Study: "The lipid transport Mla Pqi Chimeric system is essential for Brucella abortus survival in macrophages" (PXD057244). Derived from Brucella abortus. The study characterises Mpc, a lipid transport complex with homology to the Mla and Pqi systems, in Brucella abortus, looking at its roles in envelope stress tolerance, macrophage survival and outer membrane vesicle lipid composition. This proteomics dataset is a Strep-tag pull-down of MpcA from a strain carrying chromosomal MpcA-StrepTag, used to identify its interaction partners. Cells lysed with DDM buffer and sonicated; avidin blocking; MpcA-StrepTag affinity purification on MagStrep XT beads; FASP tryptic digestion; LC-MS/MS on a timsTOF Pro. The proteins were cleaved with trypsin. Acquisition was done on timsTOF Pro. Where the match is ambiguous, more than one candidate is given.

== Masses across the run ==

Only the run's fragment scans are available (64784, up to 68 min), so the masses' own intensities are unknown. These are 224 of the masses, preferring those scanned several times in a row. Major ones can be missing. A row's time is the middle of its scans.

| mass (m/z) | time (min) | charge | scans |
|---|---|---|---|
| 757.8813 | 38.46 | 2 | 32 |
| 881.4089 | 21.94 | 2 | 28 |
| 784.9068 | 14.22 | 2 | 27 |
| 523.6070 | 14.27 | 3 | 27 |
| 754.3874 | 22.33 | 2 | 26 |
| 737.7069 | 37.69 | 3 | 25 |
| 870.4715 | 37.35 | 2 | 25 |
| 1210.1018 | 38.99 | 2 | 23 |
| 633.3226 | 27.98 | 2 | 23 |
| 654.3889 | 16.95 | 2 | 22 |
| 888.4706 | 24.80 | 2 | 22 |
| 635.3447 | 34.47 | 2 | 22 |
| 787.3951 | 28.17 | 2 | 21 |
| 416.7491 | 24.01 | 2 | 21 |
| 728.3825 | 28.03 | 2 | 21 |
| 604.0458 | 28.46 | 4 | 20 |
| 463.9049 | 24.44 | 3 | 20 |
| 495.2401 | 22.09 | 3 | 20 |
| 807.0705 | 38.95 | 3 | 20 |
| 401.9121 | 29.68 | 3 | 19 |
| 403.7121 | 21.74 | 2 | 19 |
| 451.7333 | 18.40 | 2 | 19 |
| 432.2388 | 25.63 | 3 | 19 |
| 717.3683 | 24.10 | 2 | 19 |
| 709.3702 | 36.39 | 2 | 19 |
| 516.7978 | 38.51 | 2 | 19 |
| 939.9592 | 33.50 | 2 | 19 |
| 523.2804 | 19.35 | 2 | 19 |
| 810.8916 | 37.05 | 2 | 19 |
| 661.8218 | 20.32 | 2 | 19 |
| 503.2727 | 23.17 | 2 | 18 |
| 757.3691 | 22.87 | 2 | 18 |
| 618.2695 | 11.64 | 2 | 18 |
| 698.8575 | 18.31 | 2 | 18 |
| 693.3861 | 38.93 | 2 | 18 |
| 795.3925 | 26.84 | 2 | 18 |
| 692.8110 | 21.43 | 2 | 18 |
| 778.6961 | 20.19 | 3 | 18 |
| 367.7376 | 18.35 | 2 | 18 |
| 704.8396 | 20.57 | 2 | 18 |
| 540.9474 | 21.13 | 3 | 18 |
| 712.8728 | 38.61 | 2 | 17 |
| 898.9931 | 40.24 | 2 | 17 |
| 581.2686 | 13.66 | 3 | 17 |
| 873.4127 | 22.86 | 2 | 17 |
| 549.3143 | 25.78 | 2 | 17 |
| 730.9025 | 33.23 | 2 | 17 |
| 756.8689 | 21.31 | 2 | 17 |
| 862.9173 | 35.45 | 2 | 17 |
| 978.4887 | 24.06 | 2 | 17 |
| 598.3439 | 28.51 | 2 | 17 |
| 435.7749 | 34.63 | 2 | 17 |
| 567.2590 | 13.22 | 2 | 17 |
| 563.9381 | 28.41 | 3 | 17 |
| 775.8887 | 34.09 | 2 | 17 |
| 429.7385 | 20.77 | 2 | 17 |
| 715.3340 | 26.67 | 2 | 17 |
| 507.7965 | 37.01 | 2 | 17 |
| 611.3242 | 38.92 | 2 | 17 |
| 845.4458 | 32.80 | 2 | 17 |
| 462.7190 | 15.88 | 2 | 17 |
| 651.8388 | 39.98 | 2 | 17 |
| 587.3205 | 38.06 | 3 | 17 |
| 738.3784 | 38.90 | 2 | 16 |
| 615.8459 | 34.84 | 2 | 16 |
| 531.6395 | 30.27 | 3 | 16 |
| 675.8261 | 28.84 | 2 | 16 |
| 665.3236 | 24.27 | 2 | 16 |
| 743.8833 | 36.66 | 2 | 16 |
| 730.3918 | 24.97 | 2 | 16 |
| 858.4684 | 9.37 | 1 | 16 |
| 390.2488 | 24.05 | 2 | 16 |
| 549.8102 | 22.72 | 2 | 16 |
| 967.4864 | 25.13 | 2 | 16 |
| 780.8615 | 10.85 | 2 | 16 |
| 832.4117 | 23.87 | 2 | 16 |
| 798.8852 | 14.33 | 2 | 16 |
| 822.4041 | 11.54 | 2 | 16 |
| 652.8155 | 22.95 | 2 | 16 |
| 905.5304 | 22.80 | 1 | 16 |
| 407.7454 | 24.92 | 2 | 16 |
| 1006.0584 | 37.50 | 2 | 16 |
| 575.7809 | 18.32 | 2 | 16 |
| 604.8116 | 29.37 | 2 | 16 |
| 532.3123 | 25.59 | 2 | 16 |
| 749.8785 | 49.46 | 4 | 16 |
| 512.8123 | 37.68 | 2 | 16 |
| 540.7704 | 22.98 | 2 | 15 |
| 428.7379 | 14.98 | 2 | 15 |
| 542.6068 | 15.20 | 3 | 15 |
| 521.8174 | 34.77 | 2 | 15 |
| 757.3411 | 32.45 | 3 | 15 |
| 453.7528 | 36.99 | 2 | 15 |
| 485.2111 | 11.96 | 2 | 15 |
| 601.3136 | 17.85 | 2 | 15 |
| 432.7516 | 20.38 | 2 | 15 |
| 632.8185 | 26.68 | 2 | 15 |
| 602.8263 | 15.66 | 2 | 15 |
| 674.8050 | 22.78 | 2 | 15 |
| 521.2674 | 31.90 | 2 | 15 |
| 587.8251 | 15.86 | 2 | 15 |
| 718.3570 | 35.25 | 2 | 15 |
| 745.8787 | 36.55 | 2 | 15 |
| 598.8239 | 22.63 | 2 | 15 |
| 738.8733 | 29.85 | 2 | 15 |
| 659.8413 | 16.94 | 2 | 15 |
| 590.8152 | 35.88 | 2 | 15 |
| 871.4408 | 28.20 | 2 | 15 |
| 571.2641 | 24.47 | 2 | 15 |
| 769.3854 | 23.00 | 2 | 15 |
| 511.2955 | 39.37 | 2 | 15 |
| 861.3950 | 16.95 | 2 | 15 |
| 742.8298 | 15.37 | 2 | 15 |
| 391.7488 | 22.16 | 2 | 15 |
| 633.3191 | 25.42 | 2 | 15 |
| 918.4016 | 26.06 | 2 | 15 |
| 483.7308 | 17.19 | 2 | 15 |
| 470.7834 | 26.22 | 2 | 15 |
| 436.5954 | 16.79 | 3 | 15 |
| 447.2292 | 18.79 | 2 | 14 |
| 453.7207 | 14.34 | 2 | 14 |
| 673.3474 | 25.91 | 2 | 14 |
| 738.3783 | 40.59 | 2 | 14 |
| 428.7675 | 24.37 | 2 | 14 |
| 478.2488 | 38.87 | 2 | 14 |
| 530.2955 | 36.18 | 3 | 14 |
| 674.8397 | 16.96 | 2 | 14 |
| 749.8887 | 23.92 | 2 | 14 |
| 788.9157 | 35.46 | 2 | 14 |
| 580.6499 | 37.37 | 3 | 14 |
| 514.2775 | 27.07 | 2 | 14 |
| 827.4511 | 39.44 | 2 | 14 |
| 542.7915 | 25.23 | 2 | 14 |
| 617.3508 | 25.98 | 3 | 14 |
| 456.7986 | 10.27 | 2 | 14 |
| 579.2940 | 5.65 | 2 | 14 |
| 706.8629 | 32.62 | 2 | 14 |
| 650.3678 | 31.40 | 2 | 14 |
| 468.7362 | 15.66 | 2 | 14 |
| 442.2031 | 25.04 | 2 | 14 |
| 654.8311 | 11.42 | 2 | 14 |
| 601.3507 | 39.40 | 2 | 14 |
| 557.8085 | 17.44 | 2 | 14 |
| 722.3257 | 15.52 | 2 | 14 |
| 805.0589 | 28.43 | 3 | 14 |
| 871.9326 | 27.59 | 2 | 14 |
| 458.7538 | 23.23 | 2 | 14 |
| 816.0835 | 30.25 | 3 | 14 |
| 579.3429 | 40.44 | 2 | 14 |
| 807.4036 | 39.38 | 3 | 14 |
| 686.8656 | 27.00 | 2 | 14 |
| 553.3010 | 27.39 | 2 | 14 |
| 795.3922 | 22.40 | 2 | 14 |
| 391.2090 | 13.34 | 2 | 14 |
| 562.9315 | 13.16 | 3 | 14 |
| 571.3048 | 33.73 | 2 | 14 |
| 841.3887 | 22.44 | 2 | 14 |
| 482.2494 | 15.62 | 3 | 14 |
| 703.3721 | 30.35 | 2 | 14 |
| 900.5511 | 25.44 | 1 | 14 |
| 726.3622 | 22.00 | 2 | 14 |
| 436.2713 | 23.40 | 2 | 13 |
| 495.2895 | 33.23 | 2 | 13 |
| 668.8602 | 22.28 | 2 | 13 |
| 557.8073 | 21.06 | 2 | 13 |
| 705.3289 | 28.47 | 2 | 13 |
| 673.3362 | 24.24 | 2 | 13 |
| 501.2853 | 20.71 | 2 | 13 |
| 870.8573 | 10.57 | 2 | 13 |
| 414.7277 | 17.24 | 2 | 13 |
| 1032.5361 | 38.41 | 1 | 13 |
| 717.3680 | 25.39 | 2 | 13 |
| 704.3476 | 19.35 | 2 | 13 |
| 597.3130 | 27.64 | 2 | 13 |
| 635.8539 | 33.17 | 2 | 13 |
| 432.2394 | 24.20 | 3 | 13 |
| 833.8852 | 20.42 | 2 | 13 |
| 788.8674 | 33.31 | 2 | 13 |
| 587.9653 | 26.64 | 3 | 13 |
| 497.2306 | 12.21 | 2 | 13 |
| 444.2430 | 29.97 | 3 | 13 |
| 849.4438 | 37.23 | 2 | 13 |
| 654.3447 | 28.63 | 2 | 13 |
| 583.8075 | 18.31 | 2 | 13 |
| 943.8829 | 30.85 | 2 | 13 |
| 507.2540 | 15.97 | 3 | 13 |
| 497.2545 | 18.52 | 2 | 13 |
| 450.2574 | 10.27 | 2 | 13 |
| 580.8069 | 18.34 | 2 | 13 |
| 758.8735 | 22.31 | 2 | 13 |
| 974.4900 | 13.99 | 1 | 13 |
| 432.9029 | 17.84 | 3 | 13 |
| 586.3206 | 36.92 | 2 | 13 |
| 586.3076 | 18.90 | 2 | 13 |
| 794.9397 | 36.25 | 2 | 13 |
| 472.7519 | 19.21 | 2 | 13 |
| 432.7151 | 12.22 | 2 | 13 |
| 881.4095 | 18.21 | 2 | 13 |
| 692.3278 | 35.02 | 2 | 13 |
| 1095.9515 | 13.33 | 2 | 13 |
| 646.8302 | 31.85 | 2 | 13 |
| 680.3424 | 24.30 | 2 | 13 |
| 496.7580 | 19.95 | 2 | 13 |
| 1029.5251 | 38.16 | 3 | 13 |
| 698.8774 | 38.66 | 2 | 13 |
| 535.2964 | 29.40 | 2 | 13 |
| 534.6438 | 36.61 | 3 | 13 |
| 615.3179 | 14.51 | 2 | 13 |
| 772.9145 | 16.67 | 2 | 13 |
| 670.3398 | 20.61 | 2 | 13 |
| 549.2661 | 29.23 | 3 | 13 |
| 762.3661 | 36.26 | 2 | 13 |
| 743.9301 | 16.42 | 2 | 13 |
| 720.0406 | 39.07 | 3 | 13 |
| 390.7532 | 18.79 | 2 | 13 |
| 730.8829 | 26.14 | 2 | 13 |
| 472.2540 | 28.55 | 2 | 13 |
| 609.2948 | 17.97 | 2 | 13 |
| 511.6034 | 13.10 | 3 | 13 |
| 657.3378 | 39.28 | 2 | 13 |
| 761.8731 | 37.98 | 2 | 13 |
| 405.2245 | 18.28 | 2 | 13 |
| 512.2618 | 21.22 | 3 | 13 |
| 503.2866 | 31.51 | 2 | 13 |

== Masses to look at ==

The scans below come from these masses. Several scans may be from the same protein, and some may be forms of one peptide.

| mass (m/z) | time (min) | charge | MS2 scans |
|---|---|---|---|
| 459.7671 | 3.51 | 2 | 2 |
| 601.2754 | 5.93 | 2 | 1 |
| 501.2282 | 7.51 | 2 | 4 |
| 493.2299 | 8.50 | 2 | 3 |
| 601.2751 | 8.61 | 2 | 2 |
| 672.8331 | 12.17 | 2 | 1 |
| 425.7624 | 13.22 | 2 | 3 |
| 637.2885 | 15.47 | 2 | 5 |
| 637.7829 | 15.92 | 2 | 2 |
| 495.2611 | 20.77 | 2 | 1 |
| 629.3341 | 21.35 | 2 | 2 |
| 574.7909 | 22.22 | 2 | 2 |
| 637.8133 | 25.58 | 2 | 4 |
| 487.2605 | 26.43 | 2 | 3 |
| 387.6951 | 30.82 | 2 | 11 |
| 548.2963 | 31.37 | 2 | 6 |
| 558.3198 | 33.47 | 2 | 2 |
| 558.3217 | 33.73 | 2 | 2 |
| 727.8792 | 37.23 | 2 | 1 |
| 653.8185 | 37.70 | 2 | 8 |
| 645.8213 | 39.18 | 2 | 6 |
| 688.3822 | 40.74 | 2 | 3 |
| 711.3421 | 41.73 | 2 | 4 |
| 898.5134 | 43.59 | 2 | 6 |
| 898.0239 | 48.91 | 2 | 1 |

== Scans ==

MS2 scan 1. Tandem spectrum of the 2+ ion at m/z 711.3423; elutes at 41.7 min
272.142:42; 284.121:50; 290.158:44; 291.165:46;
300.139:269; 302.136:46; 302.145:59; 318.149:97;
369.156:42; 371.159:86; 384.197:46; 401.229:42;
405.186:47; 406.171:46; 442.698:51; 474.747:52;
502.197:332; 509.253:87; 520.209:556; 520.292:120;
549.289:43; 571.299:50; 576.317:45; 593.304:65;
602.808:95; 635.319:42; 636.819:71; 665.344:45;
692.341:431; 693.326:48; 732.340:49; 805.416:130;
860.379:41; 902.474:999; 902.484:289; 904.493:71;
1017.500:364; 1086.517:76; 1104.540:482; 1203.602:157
Peptide: MSVSDPLGDMLTR (confidence 0.99)
Source protein: Small ribosomal subunit protein uS8 (rpsH, Q57CS2)
Peak labels: 902.474 is y_8, 520.209 is b_5, 1104.540 is y_10, 692.341 is y_6, 1017.500 is y_9, 502.197 is b_5-H2O, 300.139 is b_3-H2O, 1203.602 is y_11, 805.416 is y_7, 520.292 is y_4, 318.149 is b_3, 509.253 is y_9²⁺, 1086.517 is y_10-H2O, 636.819 is y_12-H2O²⁺, 593.304 is y_11-H2O²⁺, 405.186 is b_4, 302.136 is internal VSD, 290.158 is a_3, 635.319 is y_5

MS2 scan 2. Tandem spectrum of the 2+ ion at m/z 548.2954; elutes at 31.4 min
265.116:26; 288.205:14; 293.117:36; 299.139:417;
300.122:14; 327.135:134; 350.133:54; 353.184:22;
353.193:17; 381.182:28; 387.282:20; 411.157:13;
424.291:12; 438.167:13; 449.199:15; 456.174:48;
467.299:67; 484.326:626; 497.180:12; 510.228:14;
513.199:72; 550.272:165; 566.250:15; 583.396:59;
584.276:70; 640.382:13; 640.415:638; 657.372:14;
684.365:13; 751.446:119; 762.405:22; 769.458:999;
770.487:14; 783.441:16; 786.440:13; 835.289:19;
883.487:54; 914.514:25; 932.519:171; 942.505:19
Peptide: YYEGVPVIR (confidence 0.99)
Source protein: Small ribosomal subunit protein uS8 (rpsH, Q57CS2)
Peak labels: 769.458 is y_7, 640.415 is y_6, 484.326 is y_4, 299.139 is a_2, 932.519 is y_8, 327.135 is b_2, 751.446 is y_7-H2O, 513.199 is b_4, 467.299 is y_4-NH3, 583.396 is y_5, 350.133 is internal YEG, 456.174 is b_3, 914.514 is y_8-H2O, 288.205 is y_2, 438.167 is b_3-H2O

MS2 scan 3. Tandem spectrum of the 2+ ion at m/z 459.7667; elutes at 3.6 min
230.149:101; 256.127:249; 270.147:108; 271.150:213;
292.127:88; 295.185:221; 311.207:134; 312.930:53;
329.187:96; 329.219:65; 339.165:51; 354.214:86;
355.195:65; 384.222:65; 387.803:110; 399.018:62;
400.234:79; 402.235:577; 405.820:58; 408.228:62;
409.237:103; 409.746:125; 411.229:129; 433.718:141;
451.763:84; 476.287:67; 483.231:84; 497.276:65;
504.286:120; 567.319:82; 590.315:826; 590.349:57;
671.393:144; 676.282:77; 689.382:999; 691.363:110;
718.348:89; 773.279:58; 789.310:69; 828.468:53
Peptide: TKVSTPASK (confidence 0.99)
Source protein: Small ribosomal subunit protein uS8 (rpsH, Q57CS2)
Peak labels: 689.382 is y_7, 590.315 is y_6, 402.235 is y_4, 256.127 is internal PAS, 311.207 is b_3-H2O, 270.147 is internal TPA, 409.237 is y_8²⁺, 230.149 is b_2, 400.234 is y_8-H2O²⁺, 329.219 is b_3, 384.222 is y_4-H2O

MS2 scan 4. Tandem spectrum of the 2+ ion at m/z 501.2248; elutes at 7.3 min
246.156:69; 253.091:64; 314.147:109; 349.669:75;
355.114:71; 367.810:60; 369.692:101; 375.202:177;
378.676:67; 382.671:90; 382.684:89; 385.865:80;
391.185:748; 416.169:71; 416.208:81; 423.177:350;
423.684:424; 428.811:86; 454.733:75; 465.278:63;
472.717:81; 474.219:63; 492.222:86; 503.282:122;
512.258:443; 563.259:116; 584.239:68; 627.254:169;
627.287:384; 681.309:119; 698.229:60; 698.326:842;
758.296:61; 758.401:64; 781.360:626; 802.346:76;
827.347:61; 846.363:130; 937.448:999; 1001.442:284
Peptide: GVM(ox)ADHEAR (confidence 0.99)
Source protein: Small ribosomal subunit protein uS8 (rpsH, Q57CS2)
Peak labels: 698.326 is y_6, 391.185 is y_7-CH4SO²⁺, 781.360 is y_7-CH4SO, 512.258 is y_4, 627.287 is y_5, 423.177 is y_7²⁺, 375.202 is y_3, 627.254 is b_6, 563.259 is b_6-CH4SO, 314.147 is y_5²⁺, 492.222 is precursor-H2O²⁺, 472.717 is y_8²⁺, 349.669 is y_6²⁺, 246.156 is y_2, 827.347 is b_8

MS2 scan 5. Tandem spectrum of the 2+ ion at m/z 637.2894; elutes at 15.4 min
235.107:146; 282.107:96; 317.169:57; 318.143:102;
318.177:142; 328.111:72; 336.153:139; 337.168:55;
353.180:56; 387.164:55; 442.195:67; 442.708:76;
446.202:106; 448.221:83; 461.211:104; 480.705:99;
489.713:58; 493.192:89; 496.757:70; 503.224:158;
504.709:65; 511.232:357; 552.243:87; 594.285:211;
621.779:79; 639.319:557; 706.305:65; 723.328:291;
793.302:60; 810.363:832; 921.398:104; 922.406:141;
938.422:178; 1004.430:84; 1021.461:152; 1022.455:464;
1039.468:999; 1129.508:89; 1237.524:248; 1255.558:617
Peptide: AYTQSEFENGK (confidence 0.99)
Source protein: Small ribosomal subunit protein uS8 (rpsH, Q57CS2)
Peak labels: 1039.468 is y_9, 810.363 is y_7, 511.232 is y_9-H2O²⁺, 723.328 is y_6, 594.285 is y_5, 938.422 is y_8, 1021.461 is y_9-H2O, 235.107 is b_2, 318.177 is y_3, 336.153 is b_3, 446.202 is b_4-H2O, 921.398 is y_8-NH3, 318.143 is b_3-H2O, 493.192 is internal SEFE, 706.305 is y_6-NH3

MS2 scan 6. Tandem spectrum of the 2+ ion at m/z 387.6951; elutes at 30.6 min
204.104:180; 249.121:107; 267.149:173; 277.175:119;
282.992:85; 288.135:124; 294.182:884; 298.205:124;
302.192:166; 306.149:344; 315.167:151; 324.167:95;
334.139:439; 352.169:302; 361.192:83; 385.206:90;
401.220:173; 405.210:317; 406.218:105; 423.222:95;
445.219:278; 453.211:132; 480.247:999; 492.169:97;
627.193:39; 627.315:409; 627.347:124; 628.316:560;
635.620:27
Peptide: unidentified

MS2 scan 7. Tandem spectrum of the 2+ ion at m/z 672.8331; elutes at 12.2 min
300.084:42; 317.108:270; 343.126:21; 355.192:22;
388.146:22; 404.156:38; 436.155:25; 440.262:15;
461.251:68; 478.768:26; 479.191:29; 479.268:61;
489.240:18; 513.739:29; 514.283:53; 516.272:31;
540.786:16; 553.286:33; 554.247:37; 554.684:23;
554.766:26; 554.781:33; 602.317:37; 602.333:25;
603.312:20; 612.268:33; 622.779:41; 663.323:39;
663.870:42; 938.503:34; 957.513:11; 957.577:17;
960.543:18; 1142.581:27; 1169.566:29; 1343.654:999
Peptide: no confident match

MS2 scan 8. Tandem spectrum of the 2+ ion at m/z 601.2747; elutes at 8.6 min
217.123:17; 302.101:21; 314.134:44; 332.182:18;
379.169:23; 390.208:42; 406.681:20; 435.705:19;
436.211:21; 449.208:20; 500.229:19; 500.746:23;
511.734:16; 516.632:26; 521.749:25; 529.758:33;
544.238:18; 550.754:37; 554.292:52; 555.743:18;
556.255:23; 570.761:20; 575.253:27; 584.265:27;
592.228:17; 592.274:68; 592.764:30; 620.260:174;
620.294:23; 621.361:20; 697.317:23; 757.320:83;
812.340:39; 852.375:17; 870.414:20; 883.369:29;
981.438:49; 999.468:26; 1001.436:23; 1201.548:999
Peptide: TTELHDDASGR (confidence 0.99)
Source protein: Orotidine 5'-phosphate decarboxylase (pyrF, Q57AD4)
Peak labels: 1201.548 is precursor, 620.260 is y_6, 757.320 is y_7, 592.274 is precursor-H2O²⁺, 981.438 is y_9-H2O, 314.134 is b_3-H2O, 390.208 is y_4, 812.340 is b_7, 550.754 is y_10²⁺, 592.764 is precursor-NH3²⁺, 883.369 is b_8, 999.468 is y_9, 379.169 is y_7²⁺, 697.317 is b_6, 302.101 is internal DDA, 436.211 is y_8²⁺ 13C, 406.681 is b_7²⁺, 870.414 is y_8, 435.705 is y_8²⁺, 500.229 is y_9²⁺

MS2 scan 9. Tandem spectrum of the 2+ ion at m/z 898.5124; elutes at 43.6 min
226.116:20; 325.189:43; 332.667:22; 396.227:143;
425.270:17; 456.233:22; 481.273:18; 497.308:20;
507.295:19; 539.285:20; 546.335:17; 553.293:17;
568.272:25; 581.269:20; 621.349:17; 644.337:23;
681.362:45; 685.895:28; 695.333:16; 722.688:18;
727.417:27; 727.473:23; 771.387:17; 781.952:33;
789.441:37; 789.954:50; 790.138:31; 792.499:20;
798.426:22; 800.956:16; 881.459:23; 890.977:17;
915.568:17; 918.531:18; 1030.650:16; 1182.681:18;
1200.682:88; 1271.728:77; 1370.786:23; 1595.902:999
Peptide: SIPQVAN(deam)GLGISILSTPK (confidence 0.40)
Source protein: Small ribosomal subunit protein uS8 (rpsH, Q57CS2), if the peptide is right
Peak labels: 1595.902 is y_16, 396.227 is internal PQVA, 1200.682 is y_12, 1271.728 is y_13, 789.954 is y_16-NH3²⁺, 325.189 is internal PQV, 789.441 is y_16-H2O²⁺, 685.895 is y_14²⁺, 568.272 is internal PQVAN(deam)G, 1370.786 is y_14, 881.459 is b_9, 226.116 is internal PQ, 507.295 is b_5-H2O, 1182.681 is y_12-H2O, 915.568 is y_9

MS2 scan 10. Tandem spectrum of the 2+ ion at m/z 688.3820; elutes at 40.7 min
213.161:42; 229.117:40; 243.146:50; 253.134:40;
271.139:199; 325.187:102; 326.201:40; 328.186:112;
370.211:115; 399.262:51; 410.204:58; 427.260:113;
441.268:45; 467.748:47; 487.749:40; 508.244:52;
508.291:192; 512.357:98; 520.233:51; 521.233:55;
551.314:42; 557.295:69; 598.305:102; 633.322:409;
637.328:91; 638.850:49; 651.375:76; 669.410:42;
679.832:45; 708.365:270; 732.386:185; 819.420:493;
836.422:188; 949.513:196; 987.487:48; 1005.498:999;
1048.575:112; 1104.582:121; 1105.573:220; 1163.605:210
Peptide: VLDVLQAEGYIR (confidence 0.99)
Source protein: Small ribosomal subunit protein uS8 (rpsH, Q57CS2)
Peak labels: 708.365 is y_6, 1163.605 is y_10, 949.513 is y_8, 508.291 is y_4, 836.422 is y_7, 427.260 is b_4, 328.186 is b_3, 1048.575 is y_9, 637.328 is y_5, 651.375 is b_6-NH3, 410.204 is y_7-NH3²⁺, 399.262 is a_4, 638.850 is y_11²⁺, 441.268 is internal LDVL, 213.161 is b_2
Likely also present: GNVVWSVIEESR (2+, m/z 687.85): 271.139 is b_3, 370.211 is b_4, 520.233 is y_4, 633.322 is y_5, 732.386 is y_6, 819.420 is y_7, 1005.498 is y_8

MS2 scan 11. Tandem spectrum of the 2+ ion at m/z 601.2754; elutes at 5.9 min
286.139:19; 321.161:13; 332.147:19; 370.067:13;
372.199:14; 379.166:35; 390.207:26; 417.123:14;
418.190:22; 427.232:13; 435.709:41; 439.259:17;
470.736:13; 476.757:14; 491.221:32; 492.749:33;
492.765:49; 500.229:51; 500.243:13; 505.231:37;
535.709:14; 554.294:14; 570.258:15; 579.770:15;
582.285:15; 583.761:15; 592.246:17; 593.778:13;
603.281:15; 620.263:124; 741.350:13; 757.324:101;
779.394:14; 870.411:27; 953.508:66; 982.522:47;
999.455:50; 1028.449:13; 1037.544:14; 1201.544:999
The same precursor as scan 8, but 3 min earlier. Shared peaks include that scan's y_4, y_6, y_7, y_7²⁺, y_8, y_8²⁺, y_9 and y_9²⁺.
Peptide: TTELHDDASGR (confidence 0.99)
Source protein: Orotidine 5'-phosphate decarboxylase (pyrF, Q57AD4)
Peak labels: 1201.544 is precursor, 620.263 is y_6, 757.324 is y_7, 500.229 is y_9²⁺, 999.455 is y_9, 435.709 is y_8²⁺, 505.231 is y_5, 379.166 is y_7²⁺, 491.221 is y_9-H2O²⁺, 870.411 is y_8, 390.207 is y_4, 332.147 is b_3, 582.285 is b_5, 554.294 is a_5, 372.199 is y_4-H2O

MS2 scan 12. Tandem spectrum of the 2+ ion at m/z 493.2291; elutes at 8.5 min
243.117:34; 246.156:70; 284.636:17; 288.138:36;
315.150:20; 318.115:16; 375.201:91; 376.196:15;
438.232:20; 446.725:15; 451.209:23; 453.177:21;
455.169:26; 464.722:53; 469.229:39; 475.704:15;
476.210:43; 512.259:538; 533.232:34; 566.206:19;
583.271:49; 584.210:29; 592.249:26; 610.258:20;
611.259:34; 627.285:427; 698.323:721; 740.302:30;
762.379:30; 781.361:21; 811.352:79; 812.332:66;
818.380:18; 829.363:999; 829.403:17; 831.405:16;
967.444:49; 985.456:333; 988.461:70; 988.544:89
Compared with scan 4, this peptide measures about 15.99 Da lighter. Recurring here: scan 4's y_2, y_3, y_4, y_5 and y_6. Moved by the same mass, divided by the ion's charge: scan 4's b_6 to 611.259, y_8²⁺ to 464.722.
Peptide: GVMADHEAR (confidence 0.99)
Source protein: Small ribosomal subunit protein uS8 (rpsH, Q57CS2)
Peak labels: 829.363 is y_7, 698.323 is y_6, 512.259 is y_4, 627.285 is y_5, 985.456 is precursor, 375.201 is y_3, 246.156 is y_2, 812.332 is y_7-NH3, 464.722 is y_8²⁺, 288.138 is b_3, 611.259 is b_6, 740.302 is b_7, 455.169 is internal MADH, 453.177 is internal ADHE, 610.258 is y_5-NH3, 318.115 is internal MAD

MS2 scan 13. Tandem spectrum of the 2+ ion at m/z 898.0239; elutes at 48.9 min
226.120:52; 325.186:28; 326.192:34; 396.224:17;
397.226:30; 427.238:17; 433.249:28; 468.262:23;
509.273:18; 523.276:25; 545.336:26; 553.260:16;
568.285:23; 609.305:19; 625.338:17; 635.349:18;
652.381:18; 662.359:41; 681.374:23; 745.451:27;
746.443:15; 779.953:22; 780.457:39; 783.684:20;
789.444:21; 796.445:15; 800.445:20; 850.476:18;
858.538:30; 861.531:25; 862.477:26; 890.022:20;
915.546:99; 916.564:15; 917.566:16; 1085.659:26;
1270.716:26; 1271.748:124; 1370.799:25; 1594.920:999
Peptide: SIPQVANGLGISILSTPK (confidence 0.90)
Source protein: Small ribosomal subunit protein uS8 (rpsH, Q57CS2)
Peak labels: 1594.920 is y_16, 915.546 is y_9, 226.120 is internal PQ, 858.538 is y_8, 325.186 is internal PQV, 745.451 is y_7, 862.477 is b_9-H2O, 545.336 is y_5, 1085.659 is y_11, 1270.716 is y_13, 789.444 is y_16-NH3²⁺, 396.224 is internal PQVA

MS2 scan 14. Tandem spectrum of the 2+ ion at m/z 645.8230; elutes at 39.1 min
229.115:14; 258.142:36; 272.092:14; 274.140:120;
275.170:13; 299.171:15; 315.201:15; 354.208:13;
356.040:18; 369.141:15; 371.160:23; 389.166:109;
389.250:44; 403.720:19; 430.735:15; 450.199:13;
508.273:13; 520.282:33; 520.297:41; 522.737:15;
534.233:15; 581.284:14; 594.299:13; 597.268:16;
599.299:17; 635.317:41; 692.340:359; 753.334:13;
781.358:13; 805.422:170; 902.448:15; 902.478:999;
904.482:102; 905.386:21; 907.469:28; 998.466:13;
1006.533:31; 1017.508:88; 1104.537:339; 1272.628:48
Relative to scan 1, the neutral mass is about 131.04 Da lighter. The peaks in common include scan 1's y_4, y_5, y_6, y_7, y_8, y_9 and y_10. Shifted by that mass: scan 1's b_4 to 274.140 (b_3 here), b_5 to 389.166 (b_4 here).
Peptide: SVSDPLGDMLTR (confidence 0.99)
Source protein: Small ribosomal subunit protein uS8 (rpsH, Q57CS2)
Peak labels: 902.478 is y_8, 692.340 is y_6, 1104.537 is y_10, 805.422 is y_7, 274.140 is b_3, 389.166 is b_4, 1017.508 is y_9, 389.250 is y_3, 520.297 is y_4, 635.317 is y_5, 371.160 is b_4-H2O, 599.299 is b_6, 753.334 is b_8-H2O

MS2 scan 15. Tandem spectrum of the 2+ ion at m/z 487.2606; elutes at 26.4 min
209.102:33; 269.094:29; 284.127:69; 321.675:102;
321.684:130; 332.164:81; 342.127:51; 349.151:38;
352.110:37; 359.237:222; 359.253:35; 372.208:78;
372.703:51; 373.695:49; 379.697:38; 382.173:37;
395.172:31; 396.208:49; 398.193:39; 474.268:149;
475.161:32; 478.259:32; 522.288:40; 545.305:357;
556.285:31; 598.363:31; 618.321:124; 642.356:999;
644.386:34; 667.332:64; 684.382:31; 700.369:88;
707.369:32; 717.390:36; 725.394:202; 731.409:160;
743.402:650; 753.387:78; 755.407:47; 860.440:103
Peptide: VMTPADALR (confidence 0.99)
Source protein: Orotidine 5'-phosphate decarboxylase (pyrF, Q57AD4)
Peak labels: 642.356 is y_6, 743.402 is y_7, 545.305 is y_5, 359.237 is y_3, 725.394 is y_7-H2O, 474.268 is y_4, 321.684 is y_6²⁺, 332.164 is b_3, 372.208 is y_7²⁺, 478.259 is precursor-H2O²⁺

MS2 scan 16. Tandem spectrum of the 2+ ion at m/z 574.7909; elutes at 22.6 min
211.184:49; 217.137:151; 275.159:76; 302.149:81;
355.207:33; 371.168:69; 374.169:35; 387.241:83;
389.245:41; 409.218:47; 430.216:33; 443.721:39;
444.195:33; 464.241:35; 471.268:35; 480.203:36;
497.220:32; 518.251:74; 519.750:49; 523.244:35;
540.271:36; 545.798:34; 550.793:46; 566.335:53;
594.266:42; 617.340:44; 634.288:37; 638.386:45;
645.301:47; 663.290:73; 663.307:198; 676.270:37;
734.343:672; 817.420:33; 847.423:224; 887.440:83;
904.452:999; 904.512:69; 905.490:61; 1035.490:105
Peptide: LMGLASNASER (confidence 0.99)
Source protein: Hypothetical Rnk transcriptional regulator (BruAb2_0611, Q578B2)
Peak labels: 904.452 is y_9, 734.343 is y_7, 847.423 is y_8, 663.307 is y_6, 217.137 is a_2, 1035.490 is y_10, 302.149 is b_3, 518.251 is y_10²⁺, 645.301 is y_6-H2O, 443.721 is y_9-H2O²⁺, 374.169 is y_3-NH3

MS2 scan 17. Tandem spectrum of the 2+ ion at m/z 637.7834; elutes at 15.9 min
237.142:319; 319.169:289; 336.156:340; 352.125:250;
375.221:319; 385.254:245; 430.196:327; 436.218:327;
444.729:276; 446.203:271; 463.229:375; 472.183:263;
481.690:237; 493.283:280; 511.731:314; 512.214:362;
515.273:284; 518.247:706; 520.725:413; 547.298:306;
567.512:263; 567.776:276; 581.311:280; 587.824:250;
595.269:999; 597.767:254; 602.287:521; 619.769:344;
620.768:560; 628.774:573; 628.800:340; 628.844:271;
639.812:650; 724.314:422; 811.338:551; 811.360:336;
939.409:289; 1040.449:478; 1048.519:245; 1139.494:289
Against scan 5, the neutral mass is about 0.99 Da heavier. Shared peaks include scan 5's b_3. Moved by the same mass: scan 5's y_5 to 595.269, y_6 to 724.314, y_7 to 811.338, y_8 to 939.409, y_9 to 1040.449.
Peptide: AYTQSEFEN(deam)GK (confidence 0.95)
Source protein: Small ribosomal subunit protein uS8 (rpsH, Q57CS2)
Peak labels: 595.269 is y_5, 628.774 is precursor-H2O²⁺, 811.338 is y_7, 1040.449 is y_9, 724.314 is y_6, 520.725 is y_9²⁺, 512.214 is y_9-NH3²⁺, 336.156 is b_3, 430.196 is y_4-H2O, 511.731 is y_9-H2O²⁺, 939.409 is y_8, 446.203 is b_4-H2O

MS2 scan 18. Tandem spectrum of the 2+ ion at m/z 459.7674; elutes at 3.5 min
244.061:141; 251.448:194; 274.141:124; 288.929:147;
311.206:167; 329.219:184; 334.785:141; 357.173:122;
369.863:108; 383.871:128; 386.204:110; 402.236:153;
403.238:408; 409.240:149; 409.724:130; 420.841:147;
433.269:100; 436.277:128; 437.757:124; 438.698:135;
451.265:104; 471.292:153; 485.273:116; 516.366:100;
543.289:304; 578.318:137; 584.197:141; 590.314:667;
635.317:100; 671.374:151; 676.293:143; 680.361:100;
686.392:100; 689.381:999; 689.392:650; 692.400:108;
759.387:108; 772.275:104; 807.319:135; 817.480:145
The same precursor as scan 3 and at about the same time. The peaks in common include scan 3's b_3, y_4, y_6, y_7 and y_8²⁺.
Peptide: TKVSTPASK (confidence 0.99)
Source protein: Small ribosomal subunit protein uS8 (rpsH, Q57CS2)
Peak labels: 689.381 is y_7, 590.314 is y_6, 329.219 is b_3, 311.206 is b_3-H2O, 402.236 is y_4, 671.374 is y_7-H2O, 409.240 is y_8²⁺, 817.480 is y_8, 485.273 is y_5-H2O

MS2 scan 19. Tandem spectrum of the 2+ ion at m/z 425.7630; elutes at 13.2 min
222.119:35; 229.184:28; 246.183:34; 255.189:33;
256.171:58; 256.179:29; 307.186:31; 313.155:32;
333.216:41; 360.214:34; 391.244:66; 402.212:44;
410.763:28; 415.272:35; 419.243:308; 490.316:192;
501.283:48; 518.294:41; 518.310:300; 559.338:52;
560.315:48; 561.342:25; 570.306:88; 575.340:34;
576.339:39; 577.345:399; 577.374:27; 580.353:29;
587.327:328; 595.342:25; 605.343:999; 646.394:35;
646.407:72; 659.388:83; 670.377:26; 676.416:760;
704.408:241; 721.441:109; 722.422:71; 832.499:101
Peptide: RVYVSVK (confidence 0.99)
Source protein: Small ribosomal subunit protein uS8 (rpsH, Q57CS2)
Peak labels: 605.343 is b_5, 676.416 is y_6-H2O, 577.345 is y_5-H2O, 587.327 is b_5-H2O, 419.243 is b_3, 518.310 is b_4, 704.408 is b_6, 490.316 is a_4, 391.244 is a_3, 501.283 is b_4-NH3, 402.212 is b_3-NH3, 333.216 is y_3, 246.183 is y_2, 256.179 is b_2, 595.342 is y_5

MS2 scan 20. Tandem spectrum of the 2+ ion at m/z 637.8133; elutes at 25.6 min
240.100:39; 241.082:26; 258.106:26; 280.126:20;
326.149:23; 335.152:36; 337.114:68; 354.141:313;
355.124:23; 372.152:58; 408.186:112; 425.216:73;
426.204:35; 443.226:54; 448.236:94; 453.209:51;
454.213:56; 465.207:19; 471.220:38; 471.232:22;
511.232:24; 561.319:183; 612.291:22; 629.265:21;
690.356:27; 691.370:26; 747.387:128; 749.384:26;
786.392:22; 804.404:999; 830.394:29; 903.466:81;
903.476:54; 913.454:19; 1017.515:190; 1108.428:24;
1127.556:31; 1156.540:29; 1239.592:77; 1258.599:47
Peptide: EQNVGGELLC(cam)R (confidence 0.99)
Source protein: Small ribosomal subunit protein uS8 (rpsH, Q57CS2)
Peak labels: 804.404 is y_7, 354.141 is b_3-H2O, 1017.515 is y_9, 561.319 is y_4, 747.387 is y_6, 448.236 is y_3, 372.152 is b_3, 443.226 is a_4, 903.476 is y_8, 453.209 is b_4-H2O, 240.100 is b_2-H2O, 471.220 is b_4, 335.152 is y_2, 1127.556 is y_10-H2O, 690.356 is y_5, 258.106 is b_2, 241.082 is b_2-NH3, 355.124 is b_3-NH3, 786.392 is y_7-H2O

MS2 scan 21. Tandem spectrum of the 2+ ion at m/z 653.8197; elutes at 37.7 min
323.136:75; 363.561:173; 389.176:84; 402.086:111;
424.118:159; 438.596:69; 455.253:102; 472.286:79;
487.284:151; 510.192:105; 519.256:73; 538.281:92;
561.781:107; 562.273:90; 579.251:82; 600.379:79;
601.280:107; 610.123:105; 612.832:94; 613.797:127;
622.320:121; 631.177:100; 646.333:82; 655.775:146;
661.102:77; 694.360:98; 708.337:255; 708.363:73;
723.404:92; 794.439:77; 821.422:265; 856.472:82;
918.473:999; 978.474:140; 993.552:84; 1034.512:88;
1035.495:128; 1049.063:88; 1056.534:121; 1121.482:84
Relative to scan 14, this peptide measures about 15.99 Da heavier. Moved by the same mass: scan 14's y_6 to 708.337, y_7 to 821.422, y_8 to 918.473.
Peptide: SVSDPLGDM(ox)LTR (confidence 0.90)
Source protein: Small ribosomal subunit protein uS8 (rpsH, Q57CS2)
Peak labels: 918.473 is y_8, 821.422 is y_7, 708.337 is y_6, 1056.534 is y_10-CH4SO, 472.286 is y_4-CH4SO, 519.256 is y_4-NH3

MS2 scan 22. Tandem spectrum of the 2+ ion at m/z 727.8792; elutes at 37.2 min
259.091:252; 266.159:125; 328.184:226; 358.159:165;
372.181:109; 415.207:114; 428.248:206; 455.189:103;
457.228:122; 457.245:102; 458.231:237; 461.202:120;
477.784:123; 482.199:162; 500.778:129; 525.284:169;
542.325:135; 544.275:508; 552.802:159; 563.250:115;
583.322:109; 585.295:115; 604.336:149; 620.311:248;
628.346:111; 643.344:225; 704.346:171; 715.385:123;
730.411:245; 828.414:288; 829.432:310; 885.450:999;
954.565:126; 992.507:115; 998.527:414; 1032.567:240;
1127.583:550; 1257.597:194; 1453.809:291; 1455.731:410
Peptide: VVEELGNAVSFYK (confidence 0.99)
Source protein: Orotidine 5'-phosphate decarboxylase (pyrF, Q57AD4)
Peak labels: 885.450 is y_8, 1127.583 is y_10, 544.275 is y_4, 998.527 is b_10, 828.414 is y_7, 328.184 is b_3, 643.344 is y_5, 358.159 is internal VEE, 457.228 is b_4, 457.245 is y_3

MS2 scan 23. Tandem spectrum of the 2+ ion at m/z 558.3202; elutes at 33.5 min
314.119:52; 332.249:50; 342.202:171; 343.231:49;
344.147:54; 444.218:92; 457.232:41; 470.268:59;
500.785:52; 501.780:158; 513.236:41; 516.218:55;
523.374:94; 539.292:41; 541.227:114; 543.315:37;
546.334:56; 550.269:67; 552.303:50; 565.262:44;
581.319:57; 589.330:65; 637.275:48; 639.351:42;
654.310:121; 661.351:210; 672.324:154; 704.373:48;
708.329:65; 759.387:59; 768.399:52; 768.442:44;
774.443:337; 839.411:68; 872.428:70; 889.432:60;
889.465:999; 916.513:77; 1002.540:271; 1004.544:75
Peptide: LLDIDNTIAK (confidence 0.99)
Source protein: Orotidine 5'-phosphate decarboxylase (pyrF, Q57AD4)
Peak labels: 889.465 is y_8, 774.443 is y_7, 1002.540 is y_9, 661.351 is y_6, 342.202 is b_3, 501.780 is y_9²⁺, 872.428 is y_8-NH3, 546.334 is y_5, 344.147 is internal DID, 552.303 is b_5-H2O, 457.232 is internal LDID

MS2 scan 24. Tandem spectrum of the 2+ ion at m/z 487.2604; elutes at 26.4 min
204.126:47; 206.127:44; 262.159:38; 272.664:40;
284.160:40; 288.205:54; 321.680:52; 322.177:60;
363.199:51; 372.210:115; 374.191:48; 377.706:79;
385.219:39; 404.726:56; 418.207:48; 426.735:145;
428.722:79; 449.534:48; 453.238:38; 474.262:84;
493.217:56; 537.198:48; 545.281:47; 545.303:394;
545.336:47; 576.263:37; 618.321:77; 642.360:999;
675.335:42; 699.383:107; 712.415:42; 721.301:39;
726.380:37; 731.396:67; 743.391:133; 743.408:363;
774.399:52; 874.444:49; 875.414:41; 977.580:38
Same precursor as scan 15 and at about the same time. Recurring here: scan 15's y_4, y_5, y_6, y_6²⁺, y_7 and y_7²⁺.
Peptide: VMTPADALR (confidence 0.99)
Source protein: Orotidine 5'-phosphate decarboxylase (pyrF, Q57AD4)
Peak labels: 642.360 is y_6, 545.303 is y_5, 743.408 is y_7, 372.210 is y_7²⁺, 474.262 is y_4, 428.722 is y_8-H2O²⁺, 288.205 is y_2, 321.680 is y_6²⁺, 363.199 is y_7-H2O²⁺, 874.444 is y_8, 726.380 is y_7-NH3

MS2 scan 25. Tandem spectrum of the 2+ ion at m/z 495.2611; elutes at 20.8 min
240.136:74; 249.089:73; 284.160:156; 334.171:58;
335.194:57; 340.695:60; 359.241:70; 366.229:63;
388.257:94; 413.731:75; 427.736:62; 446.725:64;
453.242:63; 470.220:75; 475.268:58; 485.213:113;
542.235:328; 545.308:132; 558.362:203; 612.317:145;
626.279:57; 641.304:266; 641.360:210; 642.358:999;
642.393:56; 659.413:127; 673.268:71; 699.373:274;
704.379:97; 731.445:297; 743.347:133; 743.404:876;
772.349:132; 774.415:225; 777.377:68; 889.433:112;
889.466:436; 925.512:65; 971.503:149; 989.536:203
Compared with scan 15, this peptide measures about 16.00 Da heavier. Recurring here: scan 15's y_3, y_5, y_6 and y_7.
Peptide: VM(ox)TPADALR (confidence 0.98)
Source protein: Orotidine 5'-phosphate decarboxylase (pyrF, Q57AD4)
Peak labels: 642.358 is y_6, 743.404 is y_7, 284.160 is b_3-CH4SO, 545.308 is y_5, 359.241 is y_3

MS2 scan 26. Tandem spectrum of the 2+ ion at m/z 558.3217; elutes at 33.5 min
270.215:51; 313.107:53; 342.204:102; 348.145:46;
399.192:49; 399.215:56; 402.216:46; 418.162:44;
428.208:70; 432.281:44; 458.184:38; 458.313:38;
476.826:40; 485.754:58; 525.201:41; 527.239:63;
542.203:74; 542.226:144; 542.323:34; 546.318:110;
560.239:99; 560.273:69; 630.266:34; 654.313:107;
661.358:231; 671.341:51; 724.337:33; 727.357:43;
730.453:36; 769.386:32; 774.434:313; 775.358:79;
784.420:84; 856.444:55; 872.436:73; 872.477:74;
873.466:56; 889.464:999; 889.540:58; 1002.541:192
Same precursor as scan 23 and at about the same time. Recurring here: scan 23's b_3, y_6, y_7, y_8 and y_9.
Peptide: LLDIDNTIAK (confidence 0.99)
Source protein: Orotidine 5'-phosphate decarboxylase (pyrF, Q57AD4)
Peak labels: 889.464 is y_8, 774.434 is y_7, 661.358 is y_6, 1002.541 is y_9, 546.318 is y_5, 342.204 is b_3, 872.436 is y_8-NH3, 432.281 is y_4, 458.184 is internal DIDN

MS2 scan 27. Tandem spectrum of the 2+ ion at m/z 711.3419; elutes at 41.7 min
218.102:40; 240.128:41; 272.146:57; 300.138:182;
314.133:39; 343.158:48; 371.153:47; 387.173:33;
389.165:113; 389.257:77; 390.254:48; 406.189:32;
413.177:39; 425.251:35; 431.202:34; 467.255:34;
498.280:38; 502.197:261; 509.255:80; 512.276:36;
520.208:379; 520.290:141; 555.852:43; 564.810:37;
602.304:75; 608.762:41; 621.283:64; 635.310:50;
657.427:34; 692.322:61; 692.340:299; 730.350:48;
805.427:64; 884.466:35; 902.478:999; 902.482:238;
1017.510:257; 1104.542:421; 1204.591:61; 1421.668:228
The same precursor as scan 1 and at about the same time. Shared peaks include scan 1's y_4, y_5, y_6, y_7, y_8, y_9, y_9²⁺ and y_10.
Peptide: MSVSDPLGDMLTR (confidence 0.99)
Source protein: Small ribosomal subunit protein uS8 (rpsH, Q57CS2)
Peak labels: 902.478 is y_8, 1104.542 is y_10, 520.208 is b_5, 692.340 is y_6, 502.197 is b_5-H2O, 1017.510 is y_9, 300.138 is b_3-H2O, 520.290 is y_4, 389.165 is internal SVSD, 509.255 is y_9²⁺, 389.257 is y_3, 602.304 is y_11²⁺, 805.427 is y_7, 635.310 is y_5, 730.350 is b_7, 884.466 is y_8-H2O, 387.173 is b_4-H2O

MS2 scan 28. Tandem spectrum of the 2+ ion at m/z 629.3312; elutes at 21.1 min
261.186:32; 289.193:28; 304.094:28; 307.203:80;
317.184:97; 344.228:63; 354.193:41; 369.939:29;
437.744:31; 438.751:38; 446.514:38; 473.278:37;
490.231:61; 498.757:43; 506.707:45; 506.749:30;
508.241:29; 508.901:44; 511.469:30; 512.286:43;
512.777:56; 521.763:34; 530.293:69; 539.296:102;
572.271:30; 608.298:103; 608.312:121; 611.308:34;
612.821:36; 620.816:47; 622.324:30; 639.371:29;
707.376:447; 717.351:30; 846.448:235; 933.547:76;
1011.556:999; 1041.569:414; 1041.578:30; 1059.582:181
Peptide: unknown

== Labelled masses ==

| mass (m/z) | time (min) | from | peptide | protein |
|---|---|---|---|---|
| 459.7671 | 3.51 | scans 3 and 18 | TKVSTPASK | rpsH |
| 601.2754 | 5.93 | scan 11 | TTELHDDASGR | pyrF |
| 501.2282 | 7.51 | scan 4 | GVM(ox)ADHEAR | rpsH |
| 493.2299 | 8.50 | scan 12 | GVMADHEAR | rpsH |
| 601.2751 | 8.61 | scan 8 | TTELHDDASGR | pyrF |
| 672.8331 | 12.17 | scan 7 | unlabelled | - |
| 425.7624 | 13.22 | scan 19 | RVYVSVK | rpsH |
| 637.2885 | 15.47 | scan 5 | AYTQSEFENGK | rpsH |
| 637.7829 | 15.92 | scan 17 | AYTQSEFEN(deam)GK | rpsH |
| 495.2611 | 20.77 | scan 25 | VM(ox)TPADALR | pyrF |
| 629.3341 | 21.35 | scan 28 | unlabelled | - |
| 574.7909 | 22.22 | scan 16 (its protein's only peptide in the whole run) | LMGLASNASER | Hypothetical Rnk transcriptional regulator (Q578B2) (rests on one peptide) |
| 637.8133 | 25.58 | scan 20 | EQNVGGELLC(cam)R | rpsH |
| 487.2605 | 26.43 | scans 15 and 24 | VMTPADALR | pyrF |
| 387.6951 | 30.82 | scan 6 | unlabelled | - |
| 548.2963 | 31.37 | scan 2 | YYEGVPVIR | rpsH |
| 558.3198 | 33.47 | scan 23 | LLDIDNTIAK | pyrF |
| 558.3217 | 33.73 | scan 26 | LLDIDNTIAK | pyrF |
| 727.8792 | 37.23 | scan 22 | VVEELGNAVSFYK | pyrF |
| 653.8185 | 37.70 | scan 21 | SVSDPLGDM(ox)LTR | rpsH |
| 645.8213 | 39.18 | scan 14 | SVSDPLGDMLTR | rpsH |
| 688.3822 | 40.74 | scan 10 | VLDVLQAEGYIR | rpsH |
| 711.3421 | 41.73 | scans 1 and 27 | MSVSDPLGDMLTR | rpsH |
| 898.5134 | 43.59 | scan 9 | SIPQVAN(deam)GLGISILSTPK (only a guess) | rpsH, if the peptide is right |
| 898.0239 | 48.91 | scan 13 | SIPQVANGLGISILSTPK | rpsH |

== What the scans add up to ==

- Scans 1, 2, 3, 4, 5, 10, 12, 13, 14, 17, 18, 19, 20, 21 and 27: 10 peptides of Small ribosomal subunit protein uS8 (rpsH, Q57CS2). These scans cover residues 1-13, 23-31, 36-58, 67-75 and 86-130 of its 132 residues. Scan 9 may belong here too.
- Scans 8, 11, 15, 22, 23, 24, 25 and 26: 4 peptides of Orotidine 5'-phosphate decarboxylase (pyrF, Q57AD4). These scans cover residues 2-12, 28-40, 70-79 and 195-203 of its 238 residues.